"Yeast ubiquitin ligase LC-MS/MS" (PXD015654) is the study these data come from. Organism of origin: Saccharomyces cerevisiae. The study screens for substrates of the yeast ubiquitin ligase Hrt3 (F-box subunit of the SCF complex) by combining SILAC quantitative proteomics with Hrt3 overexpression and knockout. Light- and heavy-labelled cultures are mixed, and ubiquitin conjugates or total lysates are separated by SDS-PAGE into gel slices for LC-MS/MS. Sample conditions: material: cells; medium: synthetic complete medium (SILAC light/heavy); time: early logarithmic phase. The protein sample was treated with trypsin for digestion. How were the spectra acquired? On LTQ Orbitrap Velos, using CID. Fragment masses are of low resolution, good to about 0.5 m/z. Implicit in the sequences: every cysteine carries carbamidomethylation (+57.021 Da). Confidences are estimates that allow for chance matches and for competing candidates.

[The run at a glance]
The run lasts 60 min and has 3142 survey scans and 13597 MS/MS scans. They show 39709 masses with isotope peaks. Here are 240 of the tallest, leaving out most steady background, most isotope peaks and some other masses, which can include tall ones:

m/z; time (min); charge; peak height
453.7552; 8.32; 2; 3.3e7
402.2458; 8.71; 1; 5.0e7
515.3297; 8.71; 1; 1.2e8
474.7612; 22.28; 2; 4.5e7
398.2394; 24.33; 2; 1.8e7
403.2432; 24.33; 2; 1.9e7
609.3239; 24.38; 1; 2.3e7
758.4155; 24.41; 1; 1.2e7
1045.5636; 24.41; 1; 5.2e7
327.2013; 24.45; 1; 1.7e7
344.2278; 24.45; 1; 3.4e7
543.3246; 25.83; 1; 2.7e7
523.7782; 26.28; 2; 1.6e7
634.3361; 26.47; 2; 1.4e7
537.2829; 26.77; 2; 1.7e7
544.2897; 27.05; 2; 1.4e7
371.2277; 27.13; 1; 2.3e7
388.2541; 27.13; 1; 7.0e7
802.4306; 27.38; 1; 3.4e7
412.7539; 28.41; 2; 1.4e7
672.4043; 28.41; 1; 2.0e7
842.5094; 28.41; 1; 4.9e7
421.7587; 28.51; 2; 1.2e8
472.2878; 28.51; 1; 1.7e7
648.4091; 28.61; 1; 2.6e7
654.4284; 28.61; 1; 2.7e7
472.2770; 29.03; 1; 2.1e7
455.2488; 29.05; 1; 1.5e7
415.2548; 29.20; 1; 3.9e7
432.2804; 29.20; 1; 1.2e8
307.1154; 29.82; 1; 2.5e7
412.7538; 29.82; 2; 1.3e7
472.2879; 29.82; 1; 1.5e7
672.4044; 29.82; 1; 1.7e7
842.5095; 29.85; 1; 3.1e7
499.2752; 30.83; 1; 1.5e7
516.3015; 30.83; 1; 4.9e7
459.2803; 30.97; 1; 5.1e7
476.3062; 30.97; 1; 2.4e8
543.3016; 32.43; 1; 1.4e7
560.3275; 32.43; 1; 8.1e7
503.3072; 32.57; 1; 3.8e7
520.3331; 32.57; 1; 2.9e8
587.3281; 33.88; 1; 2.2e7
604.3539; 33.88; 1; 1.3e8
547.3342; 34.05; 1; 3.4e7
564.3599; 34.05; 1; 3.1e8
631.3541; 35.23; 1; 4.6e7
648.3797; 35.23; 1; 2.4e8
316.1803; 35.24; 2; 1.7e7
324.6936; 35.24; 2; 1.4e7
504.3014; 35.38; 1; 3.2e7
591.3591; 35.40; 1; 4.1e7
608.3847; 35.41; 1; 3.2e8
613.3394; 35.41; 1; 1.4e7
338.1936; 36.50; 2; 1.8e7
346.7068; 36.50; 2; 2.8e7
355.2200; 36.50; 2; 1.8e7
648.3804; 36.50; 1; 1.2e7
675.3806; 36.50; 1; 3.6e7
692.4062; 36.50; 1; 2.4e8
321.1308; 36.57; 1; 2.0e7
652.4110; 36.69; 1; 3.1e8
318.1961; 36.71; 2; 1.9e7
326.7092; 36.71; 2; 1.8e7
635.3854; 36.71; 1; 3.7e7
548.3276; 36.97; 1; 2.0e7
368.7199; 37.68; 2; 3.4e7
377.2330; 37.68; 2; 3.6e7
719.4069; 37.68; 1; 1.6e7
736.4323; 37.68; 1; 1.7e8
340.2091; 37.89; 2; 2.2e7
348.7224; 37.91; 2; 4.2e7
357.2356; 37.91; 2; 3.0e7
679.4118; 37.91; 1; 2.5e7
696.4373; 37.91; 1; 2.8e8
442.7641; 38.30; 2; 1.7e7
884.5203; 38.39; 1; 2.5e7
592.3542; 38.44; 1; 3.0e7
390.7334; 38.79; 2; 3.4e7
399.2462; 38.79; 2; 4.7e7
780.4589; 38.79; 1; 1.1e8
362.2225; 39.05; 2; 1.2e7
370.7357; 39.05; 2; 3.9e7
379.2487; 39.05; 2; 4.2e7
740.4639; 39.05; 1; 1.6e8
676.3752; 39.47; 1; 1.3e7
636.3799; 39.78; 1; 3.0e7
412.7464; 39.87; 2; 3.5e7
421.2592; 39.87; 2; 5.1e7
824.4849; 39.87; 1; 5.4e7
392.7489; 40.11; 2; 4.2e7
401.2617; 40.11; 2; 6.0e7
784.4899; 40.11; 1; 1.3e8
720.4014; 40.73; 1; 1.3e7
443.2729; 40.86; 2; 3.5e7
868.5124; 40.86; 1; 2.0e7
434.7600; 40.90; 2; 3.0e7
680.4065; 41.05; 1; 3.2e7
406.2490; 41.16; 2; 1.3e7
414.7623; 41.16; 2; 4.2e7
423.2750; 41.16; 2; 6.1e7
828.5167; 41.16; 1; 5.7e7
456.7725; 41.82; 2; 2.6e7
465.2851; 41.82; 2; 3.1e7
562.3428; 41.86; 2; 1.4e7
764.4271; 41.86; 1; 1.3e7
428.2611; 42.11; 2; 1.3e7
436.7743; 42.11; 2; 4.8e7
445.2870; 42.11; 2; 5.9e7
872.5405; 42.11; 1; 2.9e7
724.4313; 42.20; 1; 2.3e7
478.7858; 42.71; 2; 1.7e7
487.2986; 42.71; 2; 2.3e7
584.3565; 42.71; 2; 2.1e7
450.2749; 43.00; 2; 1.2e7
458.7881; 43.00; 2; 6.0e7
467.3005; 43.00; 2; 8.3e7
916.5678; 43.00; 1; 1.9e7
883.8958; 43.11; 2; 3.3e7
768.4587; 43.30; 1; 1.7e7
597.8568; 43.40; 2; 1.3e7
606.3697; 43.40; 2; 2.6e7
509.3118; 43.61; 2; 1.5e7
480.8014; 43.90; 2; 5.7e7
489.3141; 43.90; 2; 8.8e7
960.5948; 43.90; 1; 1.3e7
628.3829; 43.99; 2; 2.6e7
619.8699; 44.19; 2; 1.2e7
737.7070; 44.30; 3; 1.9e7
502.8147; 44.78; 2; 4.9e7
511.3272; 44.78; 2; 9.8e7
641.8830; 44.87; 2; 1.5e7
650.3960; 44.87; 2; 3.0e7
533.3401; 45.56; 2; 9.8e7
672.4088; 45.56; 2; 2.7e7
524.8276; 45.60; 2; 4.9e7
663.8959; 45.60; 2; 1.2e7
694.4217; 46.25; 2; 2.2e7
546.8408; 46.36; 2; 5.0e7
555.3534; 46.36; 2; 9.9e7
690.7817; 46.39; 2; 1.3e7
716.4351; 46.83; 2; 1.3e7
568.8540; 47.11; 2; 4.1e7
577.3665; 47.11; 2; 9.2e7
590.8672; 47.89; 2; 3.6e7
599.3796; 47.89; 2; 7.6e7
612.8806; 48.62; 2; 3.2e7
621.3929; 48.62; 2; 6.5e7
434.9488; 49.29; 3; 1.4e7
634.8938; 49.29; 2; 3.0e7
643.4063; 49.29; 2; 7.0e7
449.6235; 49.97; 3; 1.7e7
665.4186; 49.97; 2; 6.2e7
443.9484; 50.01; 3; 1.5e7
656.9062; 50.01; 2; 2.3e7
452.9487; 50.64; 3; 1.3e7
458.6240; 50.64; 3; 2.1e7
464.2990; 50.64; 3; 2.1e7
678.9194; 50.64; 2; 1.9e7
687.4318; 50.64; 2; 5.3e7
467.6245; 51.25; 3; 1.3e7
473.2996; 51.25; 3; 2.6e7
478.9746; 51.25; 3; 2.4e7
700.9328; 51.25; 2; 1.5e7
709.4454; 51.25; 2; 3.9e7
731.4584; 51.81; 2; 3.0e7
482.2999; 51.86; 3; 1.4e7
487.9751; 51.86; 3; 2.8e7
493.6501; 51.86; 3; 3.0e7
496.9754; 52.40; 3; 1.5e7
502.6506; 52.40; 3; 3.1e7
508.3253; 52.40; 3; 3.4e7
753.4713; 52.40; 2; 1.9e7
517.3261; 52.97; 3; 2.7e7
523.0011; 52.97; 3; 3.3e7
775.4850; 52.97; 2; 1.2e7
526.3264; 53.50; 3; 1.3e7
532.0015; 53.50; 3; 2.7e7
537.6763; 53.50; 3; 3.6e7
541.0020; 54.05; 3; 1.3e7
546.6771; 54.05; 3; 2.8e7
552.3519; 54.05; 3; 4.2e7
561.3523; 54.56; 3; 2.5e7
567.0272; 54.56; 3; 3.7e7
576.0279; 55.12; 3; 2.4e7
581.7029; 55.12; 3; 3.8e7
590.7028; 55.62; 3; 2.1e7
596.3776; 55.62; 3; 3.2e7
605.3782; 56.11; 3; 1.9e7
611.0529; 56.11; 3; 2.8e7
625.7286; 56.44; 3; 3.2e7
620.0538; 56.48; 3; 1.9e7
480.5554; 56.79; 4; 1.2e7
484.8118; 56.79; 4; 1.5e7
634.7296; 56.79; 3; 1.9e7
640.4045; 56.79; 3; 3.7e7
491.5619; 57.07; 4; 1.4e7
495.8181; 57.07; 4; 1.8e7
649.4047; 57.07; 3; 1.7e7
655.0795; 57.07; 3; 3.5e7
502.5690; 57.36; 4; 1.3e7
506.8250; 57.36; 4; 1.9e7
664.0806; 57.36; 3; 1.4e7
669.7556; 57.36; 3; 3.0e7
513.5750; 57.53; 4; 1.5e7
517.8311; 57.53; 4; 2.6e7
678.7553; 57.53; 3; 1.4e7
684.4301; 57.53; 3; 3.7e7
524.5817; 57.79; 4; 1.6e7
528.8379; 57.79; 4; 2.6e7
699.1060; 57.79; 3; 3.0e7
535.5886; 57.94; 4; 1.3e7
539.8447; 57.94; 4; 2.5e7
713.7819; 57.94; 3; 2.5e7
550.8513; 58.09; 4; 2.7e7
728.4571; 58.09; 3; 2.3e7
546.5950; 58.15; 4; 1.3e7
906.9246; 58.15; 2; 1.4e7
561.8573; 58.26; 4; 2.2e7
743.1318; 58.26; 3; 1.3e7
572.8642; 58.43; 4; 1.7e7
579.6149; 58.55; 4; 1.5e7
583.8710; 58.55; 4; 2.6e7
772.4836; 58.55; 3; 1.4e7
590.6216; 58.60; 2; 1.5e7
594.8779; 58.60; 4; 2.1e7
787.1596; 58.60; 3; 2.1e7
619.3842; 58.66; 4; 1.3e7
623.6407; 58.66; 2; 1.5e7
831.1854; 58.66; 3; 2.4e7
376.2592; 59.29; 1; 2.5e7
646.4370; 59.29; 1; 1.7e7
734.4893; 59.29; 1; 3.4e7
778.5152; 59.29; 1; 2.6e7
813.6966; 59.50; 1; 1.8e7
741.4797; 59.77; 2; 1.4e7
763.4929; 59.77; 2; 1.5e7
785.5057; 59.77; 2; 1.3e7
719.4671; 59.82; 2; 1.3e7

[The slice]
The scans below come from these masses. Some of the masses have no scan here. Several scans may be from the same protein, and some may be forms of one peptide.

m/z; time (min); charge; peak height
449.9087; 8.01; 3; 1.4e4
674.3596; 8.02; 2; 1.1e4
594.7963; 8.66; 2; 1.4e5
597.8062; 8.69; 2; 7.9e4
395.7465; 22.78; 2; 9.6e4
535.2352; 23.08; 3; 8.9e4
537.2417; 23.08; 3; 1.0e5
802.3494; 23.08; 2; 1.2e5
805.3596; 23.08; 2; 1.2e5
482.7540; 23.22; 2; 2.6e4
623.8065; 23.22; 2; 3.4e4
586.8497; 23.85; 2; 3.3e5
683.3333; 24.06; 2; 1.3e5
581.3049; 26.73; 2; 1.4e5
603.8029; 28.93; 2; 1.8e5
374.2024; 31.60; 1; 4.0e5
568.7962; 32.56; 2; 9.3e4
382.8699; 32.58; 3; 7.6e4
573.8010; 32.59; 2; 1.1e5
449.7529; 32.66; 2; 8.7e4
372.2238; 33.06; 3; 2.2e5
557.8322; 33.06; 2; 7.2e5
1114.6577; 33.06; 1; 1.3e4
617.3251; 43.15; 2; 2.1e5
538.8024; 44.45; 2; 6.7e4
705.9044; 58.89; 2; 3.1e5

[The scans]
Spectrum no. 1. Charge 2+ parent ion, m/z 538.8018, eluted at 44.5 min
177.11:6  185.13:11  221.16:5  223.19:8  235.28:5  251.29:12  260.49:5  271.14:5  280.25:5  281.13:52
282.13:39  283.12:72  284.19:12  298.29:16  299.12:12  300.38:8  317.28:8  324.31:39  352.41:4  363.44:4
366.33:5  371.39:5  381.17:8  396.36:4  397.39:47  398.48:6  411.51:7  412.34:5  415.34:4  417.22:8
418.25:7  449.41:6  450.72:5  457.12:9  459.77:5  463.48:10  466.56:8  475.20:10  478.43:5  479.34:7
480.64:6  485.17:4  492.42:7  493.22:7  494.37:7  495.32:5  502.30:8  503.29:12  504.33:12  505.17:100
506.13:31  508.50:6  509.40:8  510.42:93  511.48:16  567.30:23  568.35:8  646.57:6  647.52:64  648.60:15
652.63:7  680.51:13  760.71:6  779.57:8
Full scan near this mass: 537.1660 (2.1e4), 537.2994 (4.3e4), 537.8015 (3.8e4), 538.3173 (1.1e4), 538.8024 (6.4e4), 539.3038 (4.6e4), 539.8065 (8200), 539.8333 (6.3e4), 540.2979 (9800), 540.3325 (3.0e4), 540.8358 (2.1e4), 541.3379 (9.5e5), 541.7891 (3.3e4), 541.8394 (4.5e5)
Assignments: 185.13 = y1, 300.38 = y2, 397.39 = y3, 398.48 = y3 isotope, 510.42 = y4 or b5, 567.30 = y5 or b6, 680.51 = b7
Putative peptide: VALEPGIPDR(+10.01) [strong, 95%]
Source protein: D-xylulose reductase (XYL2, Q07993)

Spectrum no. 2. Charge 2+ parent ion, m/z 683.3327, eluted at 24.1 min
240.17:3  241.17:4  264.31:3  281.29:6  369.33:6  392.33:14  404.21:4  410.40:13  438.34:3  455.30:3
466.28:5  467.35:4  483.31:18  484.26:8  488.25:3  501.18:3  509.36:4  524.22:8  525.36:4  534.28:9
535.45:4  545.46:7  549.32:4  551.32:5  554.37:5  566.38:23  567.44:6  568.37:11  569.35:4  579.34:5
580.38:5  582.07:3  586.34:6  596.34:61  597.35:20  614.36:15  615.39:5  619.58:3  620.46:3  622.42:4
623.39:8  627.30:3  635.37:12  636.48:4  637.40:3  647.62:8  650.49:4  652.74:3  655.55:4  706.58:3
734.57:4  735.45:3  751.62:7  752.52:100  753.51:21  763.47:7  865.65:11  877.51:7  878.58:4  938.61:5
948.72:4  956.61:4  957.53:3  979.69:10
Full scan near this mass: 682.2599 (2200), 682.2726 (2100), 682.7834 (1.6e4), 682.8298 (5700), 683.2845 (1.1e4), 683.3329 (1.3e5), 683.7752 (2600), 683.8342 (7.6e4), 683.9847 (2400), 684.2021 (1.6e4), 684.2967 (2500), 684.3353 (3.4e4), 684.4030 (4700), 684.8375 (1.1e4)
Assignments: 241.17 = b2-H2O, 264.31 = y2-NH3, 281.29 = y2, 369.33 = b3-H2O, 392.33 = y3-H2O, 410.40 = y3, 483.31 = b4-H2O, 501.18 = b4, 509.36 = y4, 566.38 = y5, 567.44 = y5 isotope, 586.34 = a5, 596.34 = b5-H2O, 614.36 = b5, 615.39 = b5 isotope, 734.57 = y7-H2O, 752.52 = y7, 753.51 = y7 isotope, 865.65 = y8, 938.61 = b9-H2O, 956.61 = b9, 979.69 = y9
Putative peptide: EEQNIADGVEQK(+6.02) [very strong, 99%]
Source protein: Protein ZEO1 (ZEO1, Q08245)

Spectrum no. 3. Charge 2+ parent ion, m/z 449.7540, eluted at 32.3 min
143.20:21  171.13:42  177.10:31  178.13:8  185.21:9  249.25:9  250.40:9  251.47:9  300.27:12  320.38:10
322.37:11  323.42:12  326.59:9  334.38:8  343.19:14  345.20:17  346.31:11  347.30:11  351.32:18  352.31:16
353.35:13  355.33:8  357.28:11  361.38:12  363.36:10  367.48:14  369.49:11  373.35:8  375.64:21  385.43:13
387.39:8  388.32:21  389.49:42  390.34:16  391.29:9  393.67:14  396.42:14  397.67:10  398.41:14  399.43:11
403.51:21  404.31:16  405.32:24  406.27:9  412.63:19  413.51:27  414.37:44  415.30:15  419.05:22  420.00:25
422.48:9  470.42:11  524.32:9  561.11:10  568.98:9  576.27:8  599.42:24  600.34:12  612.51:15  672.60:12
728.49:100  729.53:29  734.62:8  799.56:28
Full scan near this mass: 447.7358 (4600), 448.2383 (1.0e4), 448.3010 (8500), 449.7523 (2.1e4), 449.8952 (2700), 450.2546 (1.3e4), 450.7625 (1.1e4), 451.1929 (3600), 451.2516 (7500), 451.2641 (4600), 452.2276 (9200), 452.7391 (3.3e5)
Assignments: 143.20 = a2, 171.13 = b2, 300.27 = b3, 323.42 = y3, 470.42 = y4, 576.27 = b5, 599.42 = y5, 600.34 = y5 isotope, 728.49 = y6, 729.53 = y6 isotope, 799.56 = y7
Putative peptide: VAEEFGIK(+6.02) [very strong, 98%]
Source protein: Glutamine synthetase (GLN1, P32288)

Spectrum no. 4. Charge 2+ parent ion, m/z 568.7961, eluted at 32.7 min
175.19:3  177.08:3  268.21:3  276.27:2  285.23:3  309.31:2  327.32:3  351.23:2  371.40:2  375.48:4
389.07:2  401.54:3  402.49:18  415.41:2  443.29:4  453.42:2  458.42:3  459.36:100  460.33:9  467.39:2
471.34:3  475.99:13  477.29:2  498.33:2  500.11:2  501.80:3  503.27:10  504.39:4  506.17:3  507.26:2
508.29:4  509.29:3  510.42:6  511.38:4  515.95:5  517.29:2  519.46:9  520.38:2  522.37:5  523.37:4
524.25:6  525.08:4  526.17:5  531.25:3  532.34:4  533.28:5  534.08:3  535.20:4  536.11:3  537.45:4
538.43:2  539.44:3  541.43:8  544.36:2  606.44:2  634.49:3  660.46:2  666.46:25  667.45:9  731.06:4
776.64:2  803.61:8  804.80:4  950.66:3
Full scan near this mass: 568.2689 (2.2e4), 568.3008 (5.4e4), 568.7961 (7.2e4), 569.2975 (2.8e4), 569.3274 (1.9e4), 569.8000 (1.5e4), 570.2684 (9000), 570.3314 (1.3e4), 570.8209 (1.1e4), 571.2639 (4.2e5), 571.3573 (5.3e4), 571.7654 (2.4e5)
Assignments: 175.19 = y1, 276.27 = y2, 375.48 = y3, 402.49 = y6²⁺, 471.34 = b4, 475.99 = y7²⁺, 503.27 = y4, 504.39 = y4 isotope, 519.46 = y8²⁺, 634.49 = b5, 666.46 = y5, 667.45 = y5 isotope, 803.61 = y6, 804.80 = y6 isotope, 950.66 = y7
Putative peptide: VSFHYQVTR [very strong, 99%]
Source protein: Low specificity L-threonine aldolase (GLY1, P37303)

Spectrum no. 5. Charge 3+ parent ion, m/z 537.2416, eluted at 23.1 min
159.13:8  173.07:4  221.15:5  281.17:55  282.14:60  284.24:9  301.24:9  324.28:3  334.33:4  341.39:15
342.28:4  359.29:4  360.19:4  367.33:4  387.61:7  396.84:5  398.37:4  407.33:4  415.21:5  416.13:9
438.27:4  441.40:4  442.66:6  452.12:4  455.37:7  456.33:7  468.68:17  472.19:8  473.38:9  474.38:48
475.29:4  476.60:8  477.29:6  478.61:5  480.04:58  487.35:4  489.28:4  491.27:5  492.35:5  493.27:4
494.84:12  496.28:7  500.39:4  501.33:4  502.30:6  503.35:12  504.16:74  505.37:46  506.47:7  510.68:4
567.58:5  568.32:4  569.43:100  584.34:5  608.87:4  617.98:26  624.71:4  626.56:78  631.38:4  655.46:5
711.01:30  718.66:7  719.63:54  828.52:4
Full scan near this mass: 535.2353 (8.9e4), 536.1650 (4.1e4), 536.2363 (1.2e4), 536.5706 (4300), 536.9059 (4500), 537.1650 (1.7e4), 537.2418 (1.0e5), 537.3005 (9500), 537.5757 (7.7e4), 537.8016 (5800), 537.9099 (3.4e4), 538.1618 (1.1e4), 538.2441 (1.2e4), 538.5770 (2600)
Assignments: 159.13 = immonium W, 173.07 = b2, 301.24 = b6²⁺, 341.39 = y3, 396.84 = y7²⁺, 473.38 = b4, 480.04 = y13³⁺, 569.43 = y11²⁺, 626.56 = y12²⁺, 655.46 = y6, 719.63 = y13²⁺
Putative peptide: GDWNGAGCHTNVSTK(+6.02) [very strong, 99%]
Source protein: Glutamine synthetase (GLN1, P32288)

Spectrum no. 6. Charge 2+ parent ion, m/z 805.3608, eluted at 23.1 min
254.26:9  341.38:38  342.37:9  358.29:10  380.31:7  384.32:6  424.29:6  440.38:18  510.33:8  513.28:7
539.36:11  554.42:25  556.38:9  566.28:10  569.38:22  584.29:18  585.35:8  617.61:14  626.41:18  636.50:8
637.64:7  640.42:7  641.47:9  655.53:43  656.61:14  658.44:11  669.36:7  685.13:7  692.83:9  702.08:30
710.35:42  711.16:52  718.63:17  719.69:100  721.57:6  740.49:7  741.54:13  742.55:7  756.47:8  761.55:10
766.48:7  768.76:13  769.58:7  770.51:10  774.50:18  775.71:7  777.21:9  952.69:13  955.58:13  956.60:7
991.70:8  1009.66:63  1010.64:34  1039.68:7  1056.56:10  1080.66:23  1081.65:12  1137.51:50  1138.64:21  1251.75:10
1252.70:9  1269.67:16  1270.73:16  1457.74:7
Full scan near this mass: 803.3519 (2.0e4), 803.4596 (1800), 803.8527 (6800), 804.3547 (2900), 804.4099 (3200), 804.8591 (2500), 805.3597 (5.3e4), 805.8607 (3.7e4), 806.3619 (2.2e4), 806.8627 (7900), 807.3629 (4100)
Same neutral mass as scan 5, in a different charge state and at about the same time. Shared peaks include that scan's y3, y6, y11²⁺ and y13²⁺.
Assignments: 254.26 = y2, 341.38 = y3, 440.38 = y4, 513.28 = b5-NH3, 554.42 = y5, 569.38 = y11²⁺, 584.29 = b6-NH3, 585.35 = b6-NH3 isotope, 617.61 = y12-H2O²⁺, 626.41 = y12²⁺ or b12-H2O²⁺, 640.42 = b7-H2O, 641.47 = b7-NH3, 655.53 = y6, 656.61 = y6 isotope, 658.44 = b7, 719.69 = y13²⁺, 774.50 = y7-H2O, 777.21 = y14²⁺, 952.69 = y8, 955.58 = b9, 956.60 = b9 isotope, 991.70 = y9-H2O, 1009.66 = y9, 1010.64 = y9 isotope, 1056.56 = b10, 1080.66 = y10, 1081.65 = y10 isotope, 1137.51 = y11, 1138.64 = y11 isotope, 1251.75 = y12, 1252.70 = y12 isotope, 1269.67 = b12, 1457.74 = b14
Putative peptide: GDWNGAGCHTNVSTK(+6.02) [very strong, 99%]
Source protein: Glutamine synthetase (GLN1, P32288)

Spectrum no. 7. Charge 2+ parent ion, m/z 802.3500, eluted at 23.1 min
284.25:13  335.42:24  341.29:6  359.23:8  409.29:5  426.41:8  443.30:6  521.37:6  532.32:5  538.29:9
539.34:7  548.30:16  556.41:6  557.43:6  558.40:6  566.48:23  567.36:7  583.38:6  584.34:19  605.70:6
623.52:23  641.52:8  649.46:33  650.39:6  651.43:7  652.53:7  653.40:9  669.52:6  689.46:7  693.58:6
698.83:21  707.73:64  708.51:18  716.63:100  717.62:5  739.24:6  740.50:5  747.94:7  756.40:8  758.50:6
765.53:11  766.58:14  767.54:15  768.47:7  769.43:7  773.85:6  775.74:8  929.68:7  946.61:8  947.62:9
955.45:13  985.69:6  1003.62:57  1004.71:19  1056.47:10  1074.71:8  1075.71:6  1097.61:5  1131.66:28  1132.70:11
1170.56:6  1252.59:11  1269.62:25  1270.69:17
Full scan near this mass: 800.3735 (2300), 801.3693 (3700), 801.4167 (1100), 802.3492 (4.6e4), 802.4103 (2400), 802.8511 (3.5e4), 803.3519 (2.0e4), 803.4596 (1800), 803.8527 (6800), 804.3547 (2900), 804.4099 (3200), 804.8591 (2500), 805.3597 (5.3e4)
Compared with scan 5, this peptide measures about 6.02 Da lighter. Moved by the same mass, divided by the ion's charge: scan 5's y3 to 335.42, y6 to 649.46, y11²⁺ to 566.48, y12²⁺ to 623.52, y13²⁺ to 716.63.
Assignments: 335.42 = y3, 341.29 = b3-H2O, 359.23 = b3, 548.30 = y5, 566.48 = y11²⁺, 583.38 = b6-H2O, 584.34 = b6-NH3, 623.52 = y12²⁺, 649.46 = y6, 650.39 = y6 isotope, 716.63 = y13²⁺, 769.43 = y7-NH3, 773.85 = y14²⁺, 946.61 = y8, 955.45 = b9, 985.69 = y9-H2O, 1003.62 = y9, 1004.71 = y9 isotope, 1056.47 = b10, 1074.71 = y10, 1075.71 = y10 isotope, 1131.66 = y11, 1132.70 = y11 isotope, 1170.56 = b11, 1252.59 = b12-NH3, 1269.62 = b12, 1270.69 = b12 isotope
Putative peptide: GDWNGAGCHTNVSTK [very strong, 99%]
Source protein: Glutamine synthetase (GLN1, P32288)

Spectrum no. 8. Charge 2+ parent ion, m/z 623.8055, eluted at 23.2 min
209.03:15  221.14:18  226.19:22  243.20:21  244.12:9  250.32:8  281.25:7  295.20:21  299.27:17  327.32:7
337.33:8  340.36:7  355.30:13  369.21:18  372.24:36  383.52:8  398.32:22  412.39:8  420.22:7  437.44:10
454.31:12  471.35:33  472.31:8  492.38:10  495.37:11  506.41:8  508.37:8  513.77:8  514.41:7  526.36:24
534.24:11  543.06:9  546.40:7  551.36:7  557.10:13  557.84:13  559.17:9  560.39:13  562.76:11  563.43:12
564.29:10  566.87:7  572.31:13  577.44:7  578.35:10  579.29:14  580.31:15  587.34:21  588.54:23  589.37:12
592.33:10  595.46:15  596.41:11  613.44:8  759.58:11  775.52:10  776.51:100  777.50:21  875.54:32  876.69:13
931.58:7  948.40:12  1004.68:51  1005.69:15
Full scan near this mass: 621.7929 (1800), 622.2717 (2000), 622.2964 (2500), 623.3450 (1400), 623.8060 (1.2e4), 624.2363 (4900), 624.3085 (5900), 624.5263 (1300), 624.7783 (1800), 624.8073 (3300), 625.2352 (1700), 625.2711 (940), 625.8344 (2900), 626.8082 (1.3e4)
Assignments: 226.19 = b2-NH3, 243.20 = b2, 281.25 = y2-H2O, 299.27 = y2, 355.30 = b3-NH3, 372.24 = b3, 398.32 = y3, 454.31 = b4-NH3, 471.35 = b4, 472.31 = b4 isotope, 508.37 = y4-H2O, 526.36 = y4, 566.87 = y9²⁺, 613.44 = y5, 776.51 = y6, 777.50 = y6 isotope, 875.54 = y7, 876.69 = y7 isotope, 931.58 = b8-NH3, 948.40 = b8, 1004.68 = y8, 1005.69 = y8 isotope
Putative peptide: NQEVYSQVNR(+10.01) [very strong, 99%]
Source protein: Sporulation protein RMD1 (RMD1, Q03441)

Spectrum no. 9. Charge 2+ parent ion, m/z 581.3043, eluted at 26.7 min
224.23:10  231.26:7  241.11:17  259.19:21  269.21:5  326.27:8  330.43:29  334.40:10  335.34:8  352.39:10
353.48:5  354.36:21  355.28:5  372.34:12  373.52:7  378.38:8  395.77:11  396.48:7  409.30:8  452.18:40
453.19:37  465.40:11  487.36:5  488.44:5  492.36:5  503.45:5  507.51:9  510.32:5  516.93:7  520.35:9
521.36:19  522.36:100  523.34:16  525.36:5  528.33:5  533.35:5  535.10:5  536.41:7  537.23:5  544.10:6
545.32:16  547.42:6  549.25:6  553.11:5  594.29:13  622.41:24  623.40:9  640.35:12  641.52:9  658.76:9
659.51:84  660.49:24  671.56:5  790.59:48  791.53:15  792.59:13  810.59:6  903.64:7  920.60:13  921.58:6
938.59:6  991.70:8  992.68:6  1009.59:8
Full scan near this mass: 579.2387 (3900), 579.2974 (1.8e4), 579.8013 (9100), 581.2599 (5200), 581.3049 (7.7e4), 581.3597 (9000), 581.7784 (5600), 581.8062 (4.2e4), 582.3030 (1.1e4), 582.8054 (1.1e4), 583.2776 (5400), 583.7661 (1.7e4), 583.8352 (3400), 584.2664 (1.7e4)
Assignments: 224.23 = y2, 231.26 = a2, 241.11 = b2-H2O, 259.19 = b2, 330.43 = y6²⁺, 334.40 = y3-H2O, 352.39 = y3, 354.36 = b3-H2O, 372.34 = b3, 395.77 = y7²⁺, 452.18 = y8²⁺, 465.40 = y4, 503.45 = b4, 516.93 = y9²⁺, 522.36 = y5, 523.34 = y5 isotope, 622.41 = b5-H2O, 623.40 = b5-H2O isotope, 640.35 = b5, 659.51 = y6, 660.49 = y6 isotope, 790.59 = y7, 791.53 = y7 isotope, 810.59 = b7, 903.64 = y8, 920.60 = b8-H2O, 938.59 = b8, 991.70 = b9-H2O, 1009.59 = b9
Putative peptide: EEIMHGLQAK(+6.02) [very strong, 99%]
Source protein: 26S proteasome regulatory subunit RPN5 (RPN5, Q12250)

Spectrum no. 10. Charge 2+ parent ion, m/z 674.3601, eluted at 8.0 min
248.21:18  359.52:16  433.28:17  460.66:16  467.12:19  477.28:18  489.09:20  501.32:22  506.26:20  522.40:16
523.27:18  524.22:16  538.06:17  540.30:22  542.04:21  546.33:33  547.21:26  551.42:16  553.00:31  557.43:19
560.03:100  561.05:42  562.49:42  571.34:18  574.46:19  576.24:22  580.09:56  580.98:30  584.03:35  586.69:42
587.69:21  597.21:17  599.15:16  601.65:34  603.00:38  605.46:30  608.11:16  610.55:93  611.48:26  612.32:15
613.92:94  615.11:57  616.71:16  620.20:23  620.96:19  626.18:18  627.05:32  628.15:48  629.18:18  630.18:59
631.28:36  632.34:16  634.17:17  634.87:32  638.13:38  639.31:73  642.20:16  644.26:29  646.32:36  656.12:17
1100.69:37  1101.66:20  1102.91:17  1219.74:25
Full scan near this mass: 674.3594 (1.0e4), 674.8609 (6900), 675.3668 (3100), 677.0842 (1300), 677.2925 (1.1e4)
Assignments: 248.21 = y2, 501.32 = b5, 506.26 = y4, 560.03 = y10²⁺, 601.65 = b11²⁺ or y11-H2O²⁺, 605.46 = y5, 610.55 = y11²⁺, 1100.69 = b10, 1101.66 = b10 isotope, 1219.74 = y11
Putative peptide: KTEAANKVEETK [very strong, 99%]
Source protein: Protein ZEO1 (ZEO1, Q08245)

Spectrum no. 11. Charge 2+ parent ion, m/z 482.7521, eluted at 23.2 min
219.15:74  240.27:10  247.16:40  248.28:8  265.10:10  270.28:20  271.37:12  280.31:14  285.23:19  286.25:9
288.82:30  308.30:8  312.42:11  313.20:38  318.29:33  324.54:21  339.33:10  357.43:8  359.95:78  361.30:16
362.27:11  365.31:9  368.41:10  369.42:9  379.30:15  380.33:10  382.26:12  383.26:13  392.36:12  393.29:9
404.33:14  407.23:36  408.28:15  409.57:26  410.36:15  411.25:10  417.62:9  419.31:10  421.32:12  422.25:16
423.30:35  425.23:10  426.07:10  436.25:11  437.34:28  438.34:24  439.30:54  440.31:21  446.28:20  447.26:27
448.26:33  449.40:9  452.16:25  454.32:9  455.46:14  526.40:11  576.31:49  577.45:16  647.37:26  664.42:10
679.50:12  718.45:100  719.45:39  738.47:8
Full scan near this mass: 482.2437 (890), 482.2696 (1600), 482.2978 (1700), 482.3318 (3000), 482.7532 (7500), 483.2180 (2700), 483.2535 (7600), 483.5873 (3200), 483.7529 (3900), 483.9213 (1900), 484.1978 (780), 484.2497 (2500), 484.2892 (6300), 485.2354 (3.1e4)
Assignments: 219.15 = a2, 247.16 = b2, 288.82 = y4²⁺, 318.29 = b3, 359.95 = y6²⁺, 422.25 = y3-NH3, 439.30 = y3, 440.31 = y3 isotope, 526.40 = b5, 576.31 = y4, 577.45 = y4 isotope, 647.37 = y5, 718.45 = y6, 719.45 = y6 isotope
Putative peptide: FVAAHYTR [strong, 95%]
Source protein: Protein DIA1 (DIA1, P54005)

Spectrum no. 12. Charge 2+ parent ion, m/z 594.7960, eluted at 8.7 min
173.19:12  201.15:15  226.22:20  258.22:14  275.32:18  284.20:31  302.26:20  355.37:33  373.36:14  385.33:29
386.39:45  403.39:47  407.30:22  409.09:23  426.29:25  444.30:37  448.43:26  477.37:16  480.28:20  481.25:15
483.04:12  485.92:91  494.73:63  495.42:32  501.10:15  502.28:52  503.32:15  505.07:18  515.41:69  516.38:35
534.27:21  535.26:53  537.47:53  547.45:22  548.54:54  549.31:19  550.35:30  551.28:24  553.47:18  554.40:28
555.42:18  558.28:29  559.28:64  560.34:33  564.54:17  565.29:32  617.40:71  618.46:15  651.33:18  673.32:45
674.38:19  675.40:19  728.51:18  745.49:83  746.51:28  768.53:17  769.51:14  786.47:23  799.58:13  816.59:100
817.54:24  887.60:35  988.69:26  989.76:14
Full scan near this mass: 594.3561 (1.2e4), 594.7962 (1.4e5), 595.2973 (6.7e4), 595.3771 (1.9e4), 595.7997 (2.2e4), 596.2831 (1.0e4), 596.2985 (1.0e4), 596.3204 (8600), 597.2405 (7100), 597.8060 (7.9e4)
Assignments: 173.19 = a2, 201.15 = b2, 258.22 = y2-NH3, 275.32 = y2, 284.20 = b3-H2O, 302.26 = b3, 373.36 = b4 or y6²⁺, 385.33 = y3-H2O, 403.39 = y3, 409.09 = y7²⁺, 426.29 = b5-H2O, 444.30 = b5, 502.28 = y4, 503.32 = y4 isotope, 554.40 = b6-H2O, 559.28 = y10²⁺, 617.40 = y5, 618.46 = y5 isotope, 745.49 = y6, 746.51 = y6 isotope, 768.53 = b8-H2O, 786.47 = b8, 816.59 = y7, 817.54 = y7 isotope, 887.60 = y8, 988.69 = y9, 989.76 = y9 isotope
Putative peptide: AETAAQDVQQK [very strong, 99%]
Source protein: Protein ZEO1 (ZEO1, Q08245)

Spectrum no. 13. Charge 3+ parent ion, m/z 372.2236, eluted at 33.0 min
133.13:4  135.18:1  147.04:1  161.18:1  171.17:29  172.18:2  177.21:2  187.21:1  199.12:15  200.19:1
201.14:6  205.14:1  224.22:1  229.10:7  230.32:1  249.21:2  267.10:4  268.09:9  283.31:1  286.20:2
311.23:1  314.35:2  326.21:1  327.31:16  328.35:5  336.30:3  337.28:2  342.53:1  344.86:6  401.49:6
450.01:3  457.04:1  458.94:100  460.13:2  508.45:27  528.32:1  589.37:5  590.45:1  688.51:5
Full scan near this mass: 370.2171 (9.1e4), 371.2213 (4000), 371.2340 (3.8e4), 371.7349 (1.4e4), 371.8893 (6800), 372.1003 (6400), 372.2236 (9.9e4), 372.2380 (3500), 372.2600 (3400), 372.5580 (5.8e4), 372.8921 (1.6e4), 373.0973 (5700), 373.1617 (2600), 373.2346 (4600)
Assignments: 171.17 = a2, 199.12 = b2, 268.09 = y7³⁺, 344.86 = y6²⁺, 401.49 = y7²⁺, 450.01 = y8-H2O²⁺, 458.94 = y8²⁺, 508.45 = y9²⁺, 589.37 = y5, 590.45 = y5 isotope, 688.51 = y6
Putative peptide: VVDLVRQASK [very strong, 99%]
Source protein: Aconitate hydratase, mitochondrial (ACO2, A6ZQD8)

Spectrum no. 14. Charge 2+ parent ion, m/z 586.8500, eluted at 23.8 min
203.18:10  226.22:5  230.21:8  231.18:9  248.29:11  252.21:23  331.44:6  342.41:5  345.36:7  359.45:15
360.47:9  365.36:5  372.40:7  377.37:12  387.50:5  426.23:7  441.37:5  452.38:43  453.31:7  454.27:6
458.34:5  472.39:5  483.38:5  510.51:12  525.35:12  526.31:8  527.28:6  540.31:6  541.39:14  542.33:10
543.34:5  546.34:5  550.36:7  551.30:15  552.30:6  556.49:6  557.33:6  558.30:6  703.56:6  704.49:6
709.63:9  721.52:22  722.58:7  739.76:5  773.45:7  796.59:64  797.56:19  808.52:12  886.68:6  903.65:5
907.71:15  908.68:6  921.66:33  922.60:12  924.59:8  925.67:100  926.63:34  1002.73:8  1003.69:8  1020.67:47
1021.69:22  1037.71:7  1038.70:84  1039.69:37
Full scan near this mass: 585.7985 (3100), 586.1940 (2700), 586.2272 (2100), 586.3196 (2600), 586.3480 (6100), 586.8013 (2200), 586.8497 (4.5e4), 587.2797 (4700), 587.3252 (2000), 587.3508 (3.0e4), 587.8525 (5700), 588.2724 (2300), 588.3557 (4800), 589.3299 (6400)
Assignments: 230.21 = b2-H2O, 231.18 = b2-NH3, 248.29 = b2, 252.21 = y2, 359.45 = b3-H2O, 365.36 = y3, 377.37 = b3, 452.38 = y4, 453.31 = y4 isotope, 703.56 = b6-H2O, 709.63 = y6, 721.52 = b6, 722.58 = b6 isotope, 796.59 = y7, 797.56 = y7 isotope, 808.52 = b7, 903.65 = b8-H2O, 921.66 = b8, 922.60 = b8 isotope, 925.67 = y8, 926.63 = y8 isotope, 1002.73 = b9-H2O, 1003.69 = b9-NH3, 1020.67 = b9, 1038.70 = y9, 1039.69 = y9 isotope
Putative peptide: K(+6.02)LESQESLVK(+6.02) [very strong, 99%]
Source protein: 26S proteasome regulatory subunit RPN5 (RPN5, Q12250)

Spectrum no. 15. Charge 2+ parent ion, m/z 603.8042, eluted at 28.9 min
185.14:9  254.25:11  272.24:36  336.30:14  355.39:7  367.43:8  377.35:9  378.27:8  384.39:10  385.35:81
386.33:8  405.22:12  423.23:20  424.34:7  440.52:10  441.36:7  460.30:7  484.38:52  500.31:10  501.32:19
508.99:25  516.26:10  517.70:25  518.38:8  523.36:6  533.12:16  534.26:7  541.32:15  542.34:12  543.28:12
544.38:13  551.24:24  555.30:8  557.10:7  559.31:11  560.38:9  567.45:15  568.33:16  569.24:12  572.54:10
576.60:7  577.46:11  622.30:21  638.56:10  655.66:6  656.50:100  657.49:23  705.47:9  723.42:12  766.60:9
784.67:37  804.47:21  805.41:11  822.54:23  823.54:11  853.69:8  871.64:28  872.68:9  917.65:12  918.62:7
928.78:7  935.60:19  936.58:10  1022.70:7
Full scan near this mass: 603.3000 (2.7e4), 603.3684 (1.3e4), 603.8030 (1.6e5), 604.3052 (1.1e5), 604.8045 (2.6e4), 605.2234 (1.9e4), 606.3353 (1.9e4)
Assignments: 185.14 = y1, 254.25 = y2-H2O, 272.24 = y2, 336.30 = b3, 367.43 = y3-H2O, 385.35 = y3, 386.33 = y3 isotope, 405.22 = b4-H2O, 423.23 = b4, 424.34 = b4 isotope, 484.38 = y4, 523.36 = a5, 551.24 = b5, 567.45 = y5-H2O, 622.30 = b6, 656.50 = y6, 657.49 = y6 isotope, 705.47 = b7-H2O, 723.42 = b7, 784.67 = y7, 804.47 = b8-H2O, 822.54 = b8, 823.54 = b8 isotope, 853.69 = y8-H2O, 871.64 = y8, 872.68 = y8 isotope, 917.65 = b9-H2O, 935.60 = b9, 936.58 = b9 isotope, 1022.70 = b10
Putative peptide: GDYSQATVLSR(+10.01) [very strong, 99%]
Source protein: 26S proteasome regulatory subunit RPN5 (RPN5, Q12250)

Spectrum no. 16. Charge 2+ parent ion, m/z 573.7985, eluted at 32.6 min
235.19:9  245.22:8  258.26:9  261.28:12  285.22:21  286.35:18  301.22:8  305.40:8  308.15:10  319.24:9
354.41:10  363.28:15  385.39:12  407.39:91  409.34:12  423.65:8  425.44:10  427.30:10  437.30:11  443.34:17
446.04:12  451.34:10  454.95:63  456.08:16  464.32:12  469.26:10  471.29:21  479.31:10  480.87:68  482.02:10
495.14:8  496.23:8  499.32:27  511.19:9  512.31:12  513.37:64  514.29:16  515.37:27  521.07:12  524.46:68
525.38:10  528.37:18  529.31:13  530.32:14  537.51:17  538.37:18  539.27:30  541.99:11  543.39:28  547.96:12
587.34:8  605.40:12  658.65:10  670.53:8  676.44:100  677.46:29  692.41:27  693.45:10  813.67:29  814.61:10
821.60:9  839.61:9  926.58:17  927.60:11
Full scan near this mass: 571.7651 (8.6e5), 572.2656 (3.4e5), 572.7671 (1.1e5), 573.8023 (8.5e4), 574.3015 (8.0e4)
Against scan 4, the neutral mass is about 10.00 Da heavier. Recurring here: scan 4's b4. Shifted by that mass, divided by the ion's charge: that scan's y3 to 385.39, y4 to 513.37, y5 to 676.44, y6²⁺ to 407.39, y7²⁺ to 480.87.
Assignments: 385.39 = y3, 407.39 = y6²⁺, 471.29 = b4, 480.87 = y7²⁺, 513.37 = y4, 514.29 = y4 isotope, 524.46 = y8²⁺, 676.44 = y5, 677.46 = y5 isotope
Putative peptide: VSFHYQVTR(+10.01) [very strong, 99%]
Source protein: Low specificity L-threonine aldolase (GLY1, P37303)

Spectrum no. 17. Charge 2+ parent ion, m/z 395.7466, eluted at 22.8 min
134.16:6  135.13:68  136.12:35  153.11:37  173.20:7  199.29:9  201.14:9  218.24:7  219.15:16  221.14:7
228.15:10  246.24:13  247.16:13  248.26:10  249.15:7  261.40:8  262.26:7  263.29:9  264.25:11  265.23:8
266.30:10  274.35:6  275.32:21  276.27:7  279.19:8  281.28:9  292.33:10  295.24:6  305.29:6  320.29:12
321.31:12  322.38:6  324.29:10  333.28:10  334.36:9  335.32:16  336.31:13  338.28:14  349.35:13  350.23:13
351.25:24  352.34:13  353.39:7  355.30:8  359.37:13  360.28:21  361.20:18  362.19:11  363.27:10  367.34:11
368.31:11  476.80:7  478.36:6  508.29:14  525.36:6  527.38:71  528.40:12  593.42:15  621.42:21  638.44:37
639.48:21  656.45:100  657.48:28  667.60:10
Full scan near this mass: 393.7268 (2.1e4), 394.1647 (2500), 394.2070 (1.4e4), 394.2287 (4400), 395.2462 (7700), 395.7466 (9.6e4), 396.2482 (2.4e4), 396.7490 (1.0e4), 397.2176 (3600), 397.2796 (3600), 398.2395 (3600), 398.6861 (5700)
Assignments: 135.13 = y1-H2O, 153.11 = y1, 246.24 = b2-H2O, 264.25 = b2, 266.30 = y2, 321.31 = b3, 360.28 = b4-H2O, 508.29 = b5-NH3, 525.36 = b5, 527.38 = y5, 528.40 = y5 isotope, 621.42 = b6-NH3, 638.44 = b6, 639.48 = b6 isotope, 656.45 = y6, 657.48 = y6 isotope
Putative peptide: K(+6.02)EGGFLK(+6.02) [very strong, 99%]
Source protein: Protein ZEO1 (ZEO1, Q08245)

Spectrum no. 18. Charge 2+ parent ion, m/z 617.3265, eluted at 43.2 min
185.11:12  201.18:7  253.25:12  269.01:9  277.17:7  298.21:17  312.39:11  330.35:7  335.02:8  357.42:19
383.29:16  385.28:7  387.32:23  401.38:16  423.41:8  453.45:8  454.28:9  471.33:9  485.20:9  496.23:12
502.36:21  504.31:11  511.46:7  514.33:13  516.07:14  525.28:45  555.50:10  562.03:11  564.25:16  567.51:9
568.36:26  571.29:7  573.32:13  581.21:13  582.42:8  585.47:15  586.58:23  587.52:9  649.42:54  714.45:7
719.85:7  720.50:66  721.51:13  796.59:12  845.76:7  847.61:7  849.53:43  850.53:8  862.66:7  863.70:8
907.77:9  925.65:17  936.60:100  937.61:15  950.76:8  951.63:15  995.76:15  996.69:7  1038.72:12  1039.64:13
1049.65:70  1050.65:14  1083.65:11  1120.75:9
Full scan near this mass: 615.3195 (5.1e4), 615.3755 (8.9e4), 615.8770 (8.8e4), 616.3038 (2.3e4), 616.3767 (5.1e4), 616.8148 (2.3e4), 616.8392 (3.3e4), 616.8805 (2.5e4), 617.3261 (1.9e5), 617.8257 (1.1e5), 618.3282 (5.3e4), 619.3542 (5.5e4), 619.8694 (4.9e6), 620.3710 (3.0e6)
Assignments: 185.11 = b2, 298.21 = b3, 357.42 = a4, 385.28 = b4, 387.32 = y3, 502.36 = y4, 514.33 = b5, 525.28 = y9²⁺, 567.51 = b6-H2O, 585.47 = b6, 649.42 = y5, 714.45 = b7-H2O, 720.50 = y6, 721.51 = y6 isotope, 847.61 = b8, 849.53 = y7, 850.53 = y7 isotope, 936.60 = y8, 937.61 = y8 isotope, 1049.65 = y9, 1050.65 = y9 isotope, 1120.75 = y10
Putative peptide: LAISEAFDYAK(+6.02) [very strong, 99%]
Source protein: Low specificity L-threonine aldolase (GLY1, P37303)

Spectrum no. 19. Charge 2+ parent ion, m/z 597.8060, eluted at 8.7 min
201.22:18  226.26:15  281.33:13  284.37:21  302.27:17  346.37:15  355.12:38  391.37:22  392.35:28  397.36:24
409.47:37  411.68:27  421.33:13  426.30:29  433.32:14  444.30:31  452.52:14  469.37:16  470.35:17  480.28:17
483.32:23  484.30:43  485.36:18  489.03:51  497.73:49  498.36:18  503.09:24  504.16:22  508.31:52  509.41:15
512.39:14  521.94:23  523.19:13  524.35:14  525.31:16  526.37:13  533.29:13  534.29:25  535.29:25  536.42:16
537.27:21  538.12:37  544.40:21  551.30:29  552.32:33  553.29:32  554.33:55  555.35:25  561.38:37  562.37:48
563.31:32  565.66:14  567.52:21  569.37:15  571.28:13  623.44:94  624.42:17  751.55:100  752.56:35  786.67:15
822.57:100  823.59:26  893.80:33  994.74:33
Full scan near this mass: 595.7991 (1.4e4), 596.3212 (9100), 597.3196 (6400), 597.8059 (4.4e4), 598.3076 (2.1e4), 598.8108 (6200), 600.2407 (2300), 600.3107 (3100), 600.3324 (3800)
Against scan 12, the neutral mass is about 6.02 Da heavier. Shared peaks include that scan's b2, b3, b5 and b8. Shifted by that mass: scan 12's y2 to 281.33, y3 to 409.47, y4 to 508.31, y5 to 623.44, y6 to 751.55.
Assignments: 201.22 = b2, 281.33 = y2, 284.37 = b3-H2O, 302.27 = b3, 391.37 = y3-H2O, 392.35 = y3-NH3, 409.47 = y3, 426.30 = b5-H2O, 444.30 = b5, 508.31 = y4, 509.41 = y4 isotope, 554.33 = b6-H2O, 562.37 = y10²⁺, 623.44 = y5, 624.42 = y5 isotope, 751.55 = y6, 752.56 = y6 isotope, 786.67 = b8, 822.57 = y7, 823.59 = y7 isotope, 893.80 = y8, 994.74 = y9
Putative peptide: AETAAQDVQQK(+6.02) [very strong, 99%]
Source protein: Protein ZEO1 (ZEO1, Q08245)

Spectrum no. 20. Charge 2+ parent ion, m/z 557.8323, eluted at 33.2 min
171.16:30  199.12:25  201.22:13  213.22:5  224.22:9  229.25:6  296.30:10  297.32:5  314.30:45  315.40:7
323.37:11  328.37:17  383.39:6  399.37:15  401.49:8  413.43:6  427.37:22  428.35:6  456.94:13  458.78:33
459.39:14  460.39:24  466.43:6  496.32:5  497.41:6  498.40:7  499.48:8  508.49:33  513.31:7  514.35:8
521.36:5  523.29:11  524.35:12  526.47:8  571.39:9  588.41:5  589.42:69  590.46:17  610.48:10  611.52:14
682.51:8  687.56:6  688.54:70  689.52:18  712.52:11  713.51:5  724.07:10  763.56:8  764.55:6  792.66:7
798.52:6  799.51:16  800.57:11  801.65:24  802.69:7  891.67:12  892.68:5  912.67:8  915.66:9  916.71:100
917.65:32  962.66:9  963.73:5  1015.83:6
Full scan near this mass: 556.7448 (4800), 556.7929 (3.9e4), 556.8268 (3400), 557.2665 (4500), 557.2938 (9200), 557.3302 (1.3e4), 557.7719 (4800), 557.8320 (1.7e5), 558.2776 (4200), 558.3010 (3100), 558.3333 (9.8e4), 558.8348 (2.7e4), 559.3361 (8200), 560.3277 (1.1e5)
Same neutral mass as scan 13, at another charge and at about the same time. Shared peaks include scan 13's b2, y5, y6, y7²⁺, y8²⁺ and y9²⁺.
Assignments: 171.16 = a2, 199.12 = b2, 296.30 = b3-H2O, 314.30 = b3, 399.37 = a4, 401.49 = y7²⁺, 427.37 = b4, 428.35 = b4 isotope, 458.78 = y8²⁺, 498.40 = a5, 508.49 = y9²⁺, 526.47 = b5, 571.39 = y5-H2O, 589.42 = y5, 590.46 = y5 isotope, 682.51 = b6, 688.54 = y6, 689.52 = y6 isotope, 792.66 = b7-H2O, 801.65 = y7, 802.69 = y7 isotope, 916.71 = y8, 917.65 = y8 isotope, 1015.83 = y9
Putative peptide: VVDLVRQASK [very strong, 98%]
Source protein: Aconitate hydratase, mitochondrial (ACO2, A6ZQD8)

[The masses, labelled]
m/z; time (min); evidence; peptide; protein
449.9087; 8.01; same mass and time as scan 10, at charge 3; KTEAANKVEETK; ZEO1
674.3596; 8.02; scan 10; KTEAANKVEETK; ZEO1
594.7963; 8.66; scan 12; AETAAQDVQQK; ZEO1
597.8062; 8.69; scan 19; AETAAQDVQQK(+6.02); ZEO1
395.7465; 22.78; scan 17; K(+6.02)EGGFLK(+6.02); ZEO1
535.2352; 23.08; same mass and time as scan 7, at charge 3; GDWNGAGCHTNVSTK; GLN1
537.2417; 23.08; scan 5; GDWNGAGCHTNVSTK(+6.02); GLN1
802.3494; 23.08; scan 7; GDWNGAGCHTNVSTK; GLN1
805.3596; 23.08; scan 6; GDWNGAGCHTNVSTK(+6.02); GLN1
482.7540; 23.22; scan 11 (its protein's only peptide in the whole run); FVAAHYTR; DIA1 (rests on one peptide)
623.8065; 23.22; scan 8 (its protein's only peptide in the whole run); NQEVYSQVNR(+10.01); RMD1 (rests on one peptide)
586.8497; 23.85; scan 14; K(+6.02)LESQESLVK(+6.02); RPN5
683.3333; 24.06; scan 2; EEQNIADGVEQK(+6.02); ZEO1
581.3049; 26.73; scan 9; EEIMHGLQAK(+6.02); RPN5
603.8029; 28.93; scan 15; GDYSQATVLSR(+10.01); RPN5
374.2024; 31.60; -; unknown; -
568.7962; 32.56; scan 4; VSFHYQVTR; GLY1
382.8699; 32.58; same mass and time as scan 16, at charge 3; VSFHYQVTR(+10.01); GLY1
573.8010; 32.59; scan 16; VSFHYQVTR(+10.01); GLY1
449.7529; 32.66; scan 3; VAEEFGIK(+6.02); GLN1
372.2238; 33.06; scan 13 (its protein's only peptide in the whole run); VVDLVRQASK; ACO2 (rests on one peptide)
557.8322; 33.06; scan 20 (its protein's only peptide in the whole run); VVDLVRQASK; ACO2 (rests on one peptide)
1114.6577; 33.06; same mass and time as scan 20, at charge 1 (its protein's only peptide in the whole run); VVDLVRQASK; ACO2 (rests on one peptide)
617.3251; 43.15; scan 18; LAISEAFDYAK(+6.02); GLY1
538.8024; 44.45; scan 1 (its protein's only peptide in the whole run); VALEPGIPDR(+10.01); XYL2 (rests on one peptide)
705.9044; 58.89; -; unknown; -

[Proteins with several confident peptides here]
- Scans 2, 10, 12, 17 and 19: 4 peptides of Protein ZEO1 (ZEO1, Q08245). These scans cover residues 8-18, 58-81 and 96-102 of its 113 residues.
- Scans 3, 5, 6 and 7: 2 peptides of Glutamine synthetase (GLN1, P32288). These scans cover residues 225-232 and 242-256 of its 370 residues.
- Scans 4, 16 and 18: 2 peptides of Low specificity L-threonine aldolase (GLY1, P37303). These scans cover residues 326-334 and 342-352 of its 387 residues.
- Scans 9, 14 and 15: 3 peptides of 26S proteasome regulatory subunit RPN5 (RPN5, Q12250). These scans cover residues 191-201, 292-301 and 436-445 of its 445 residues.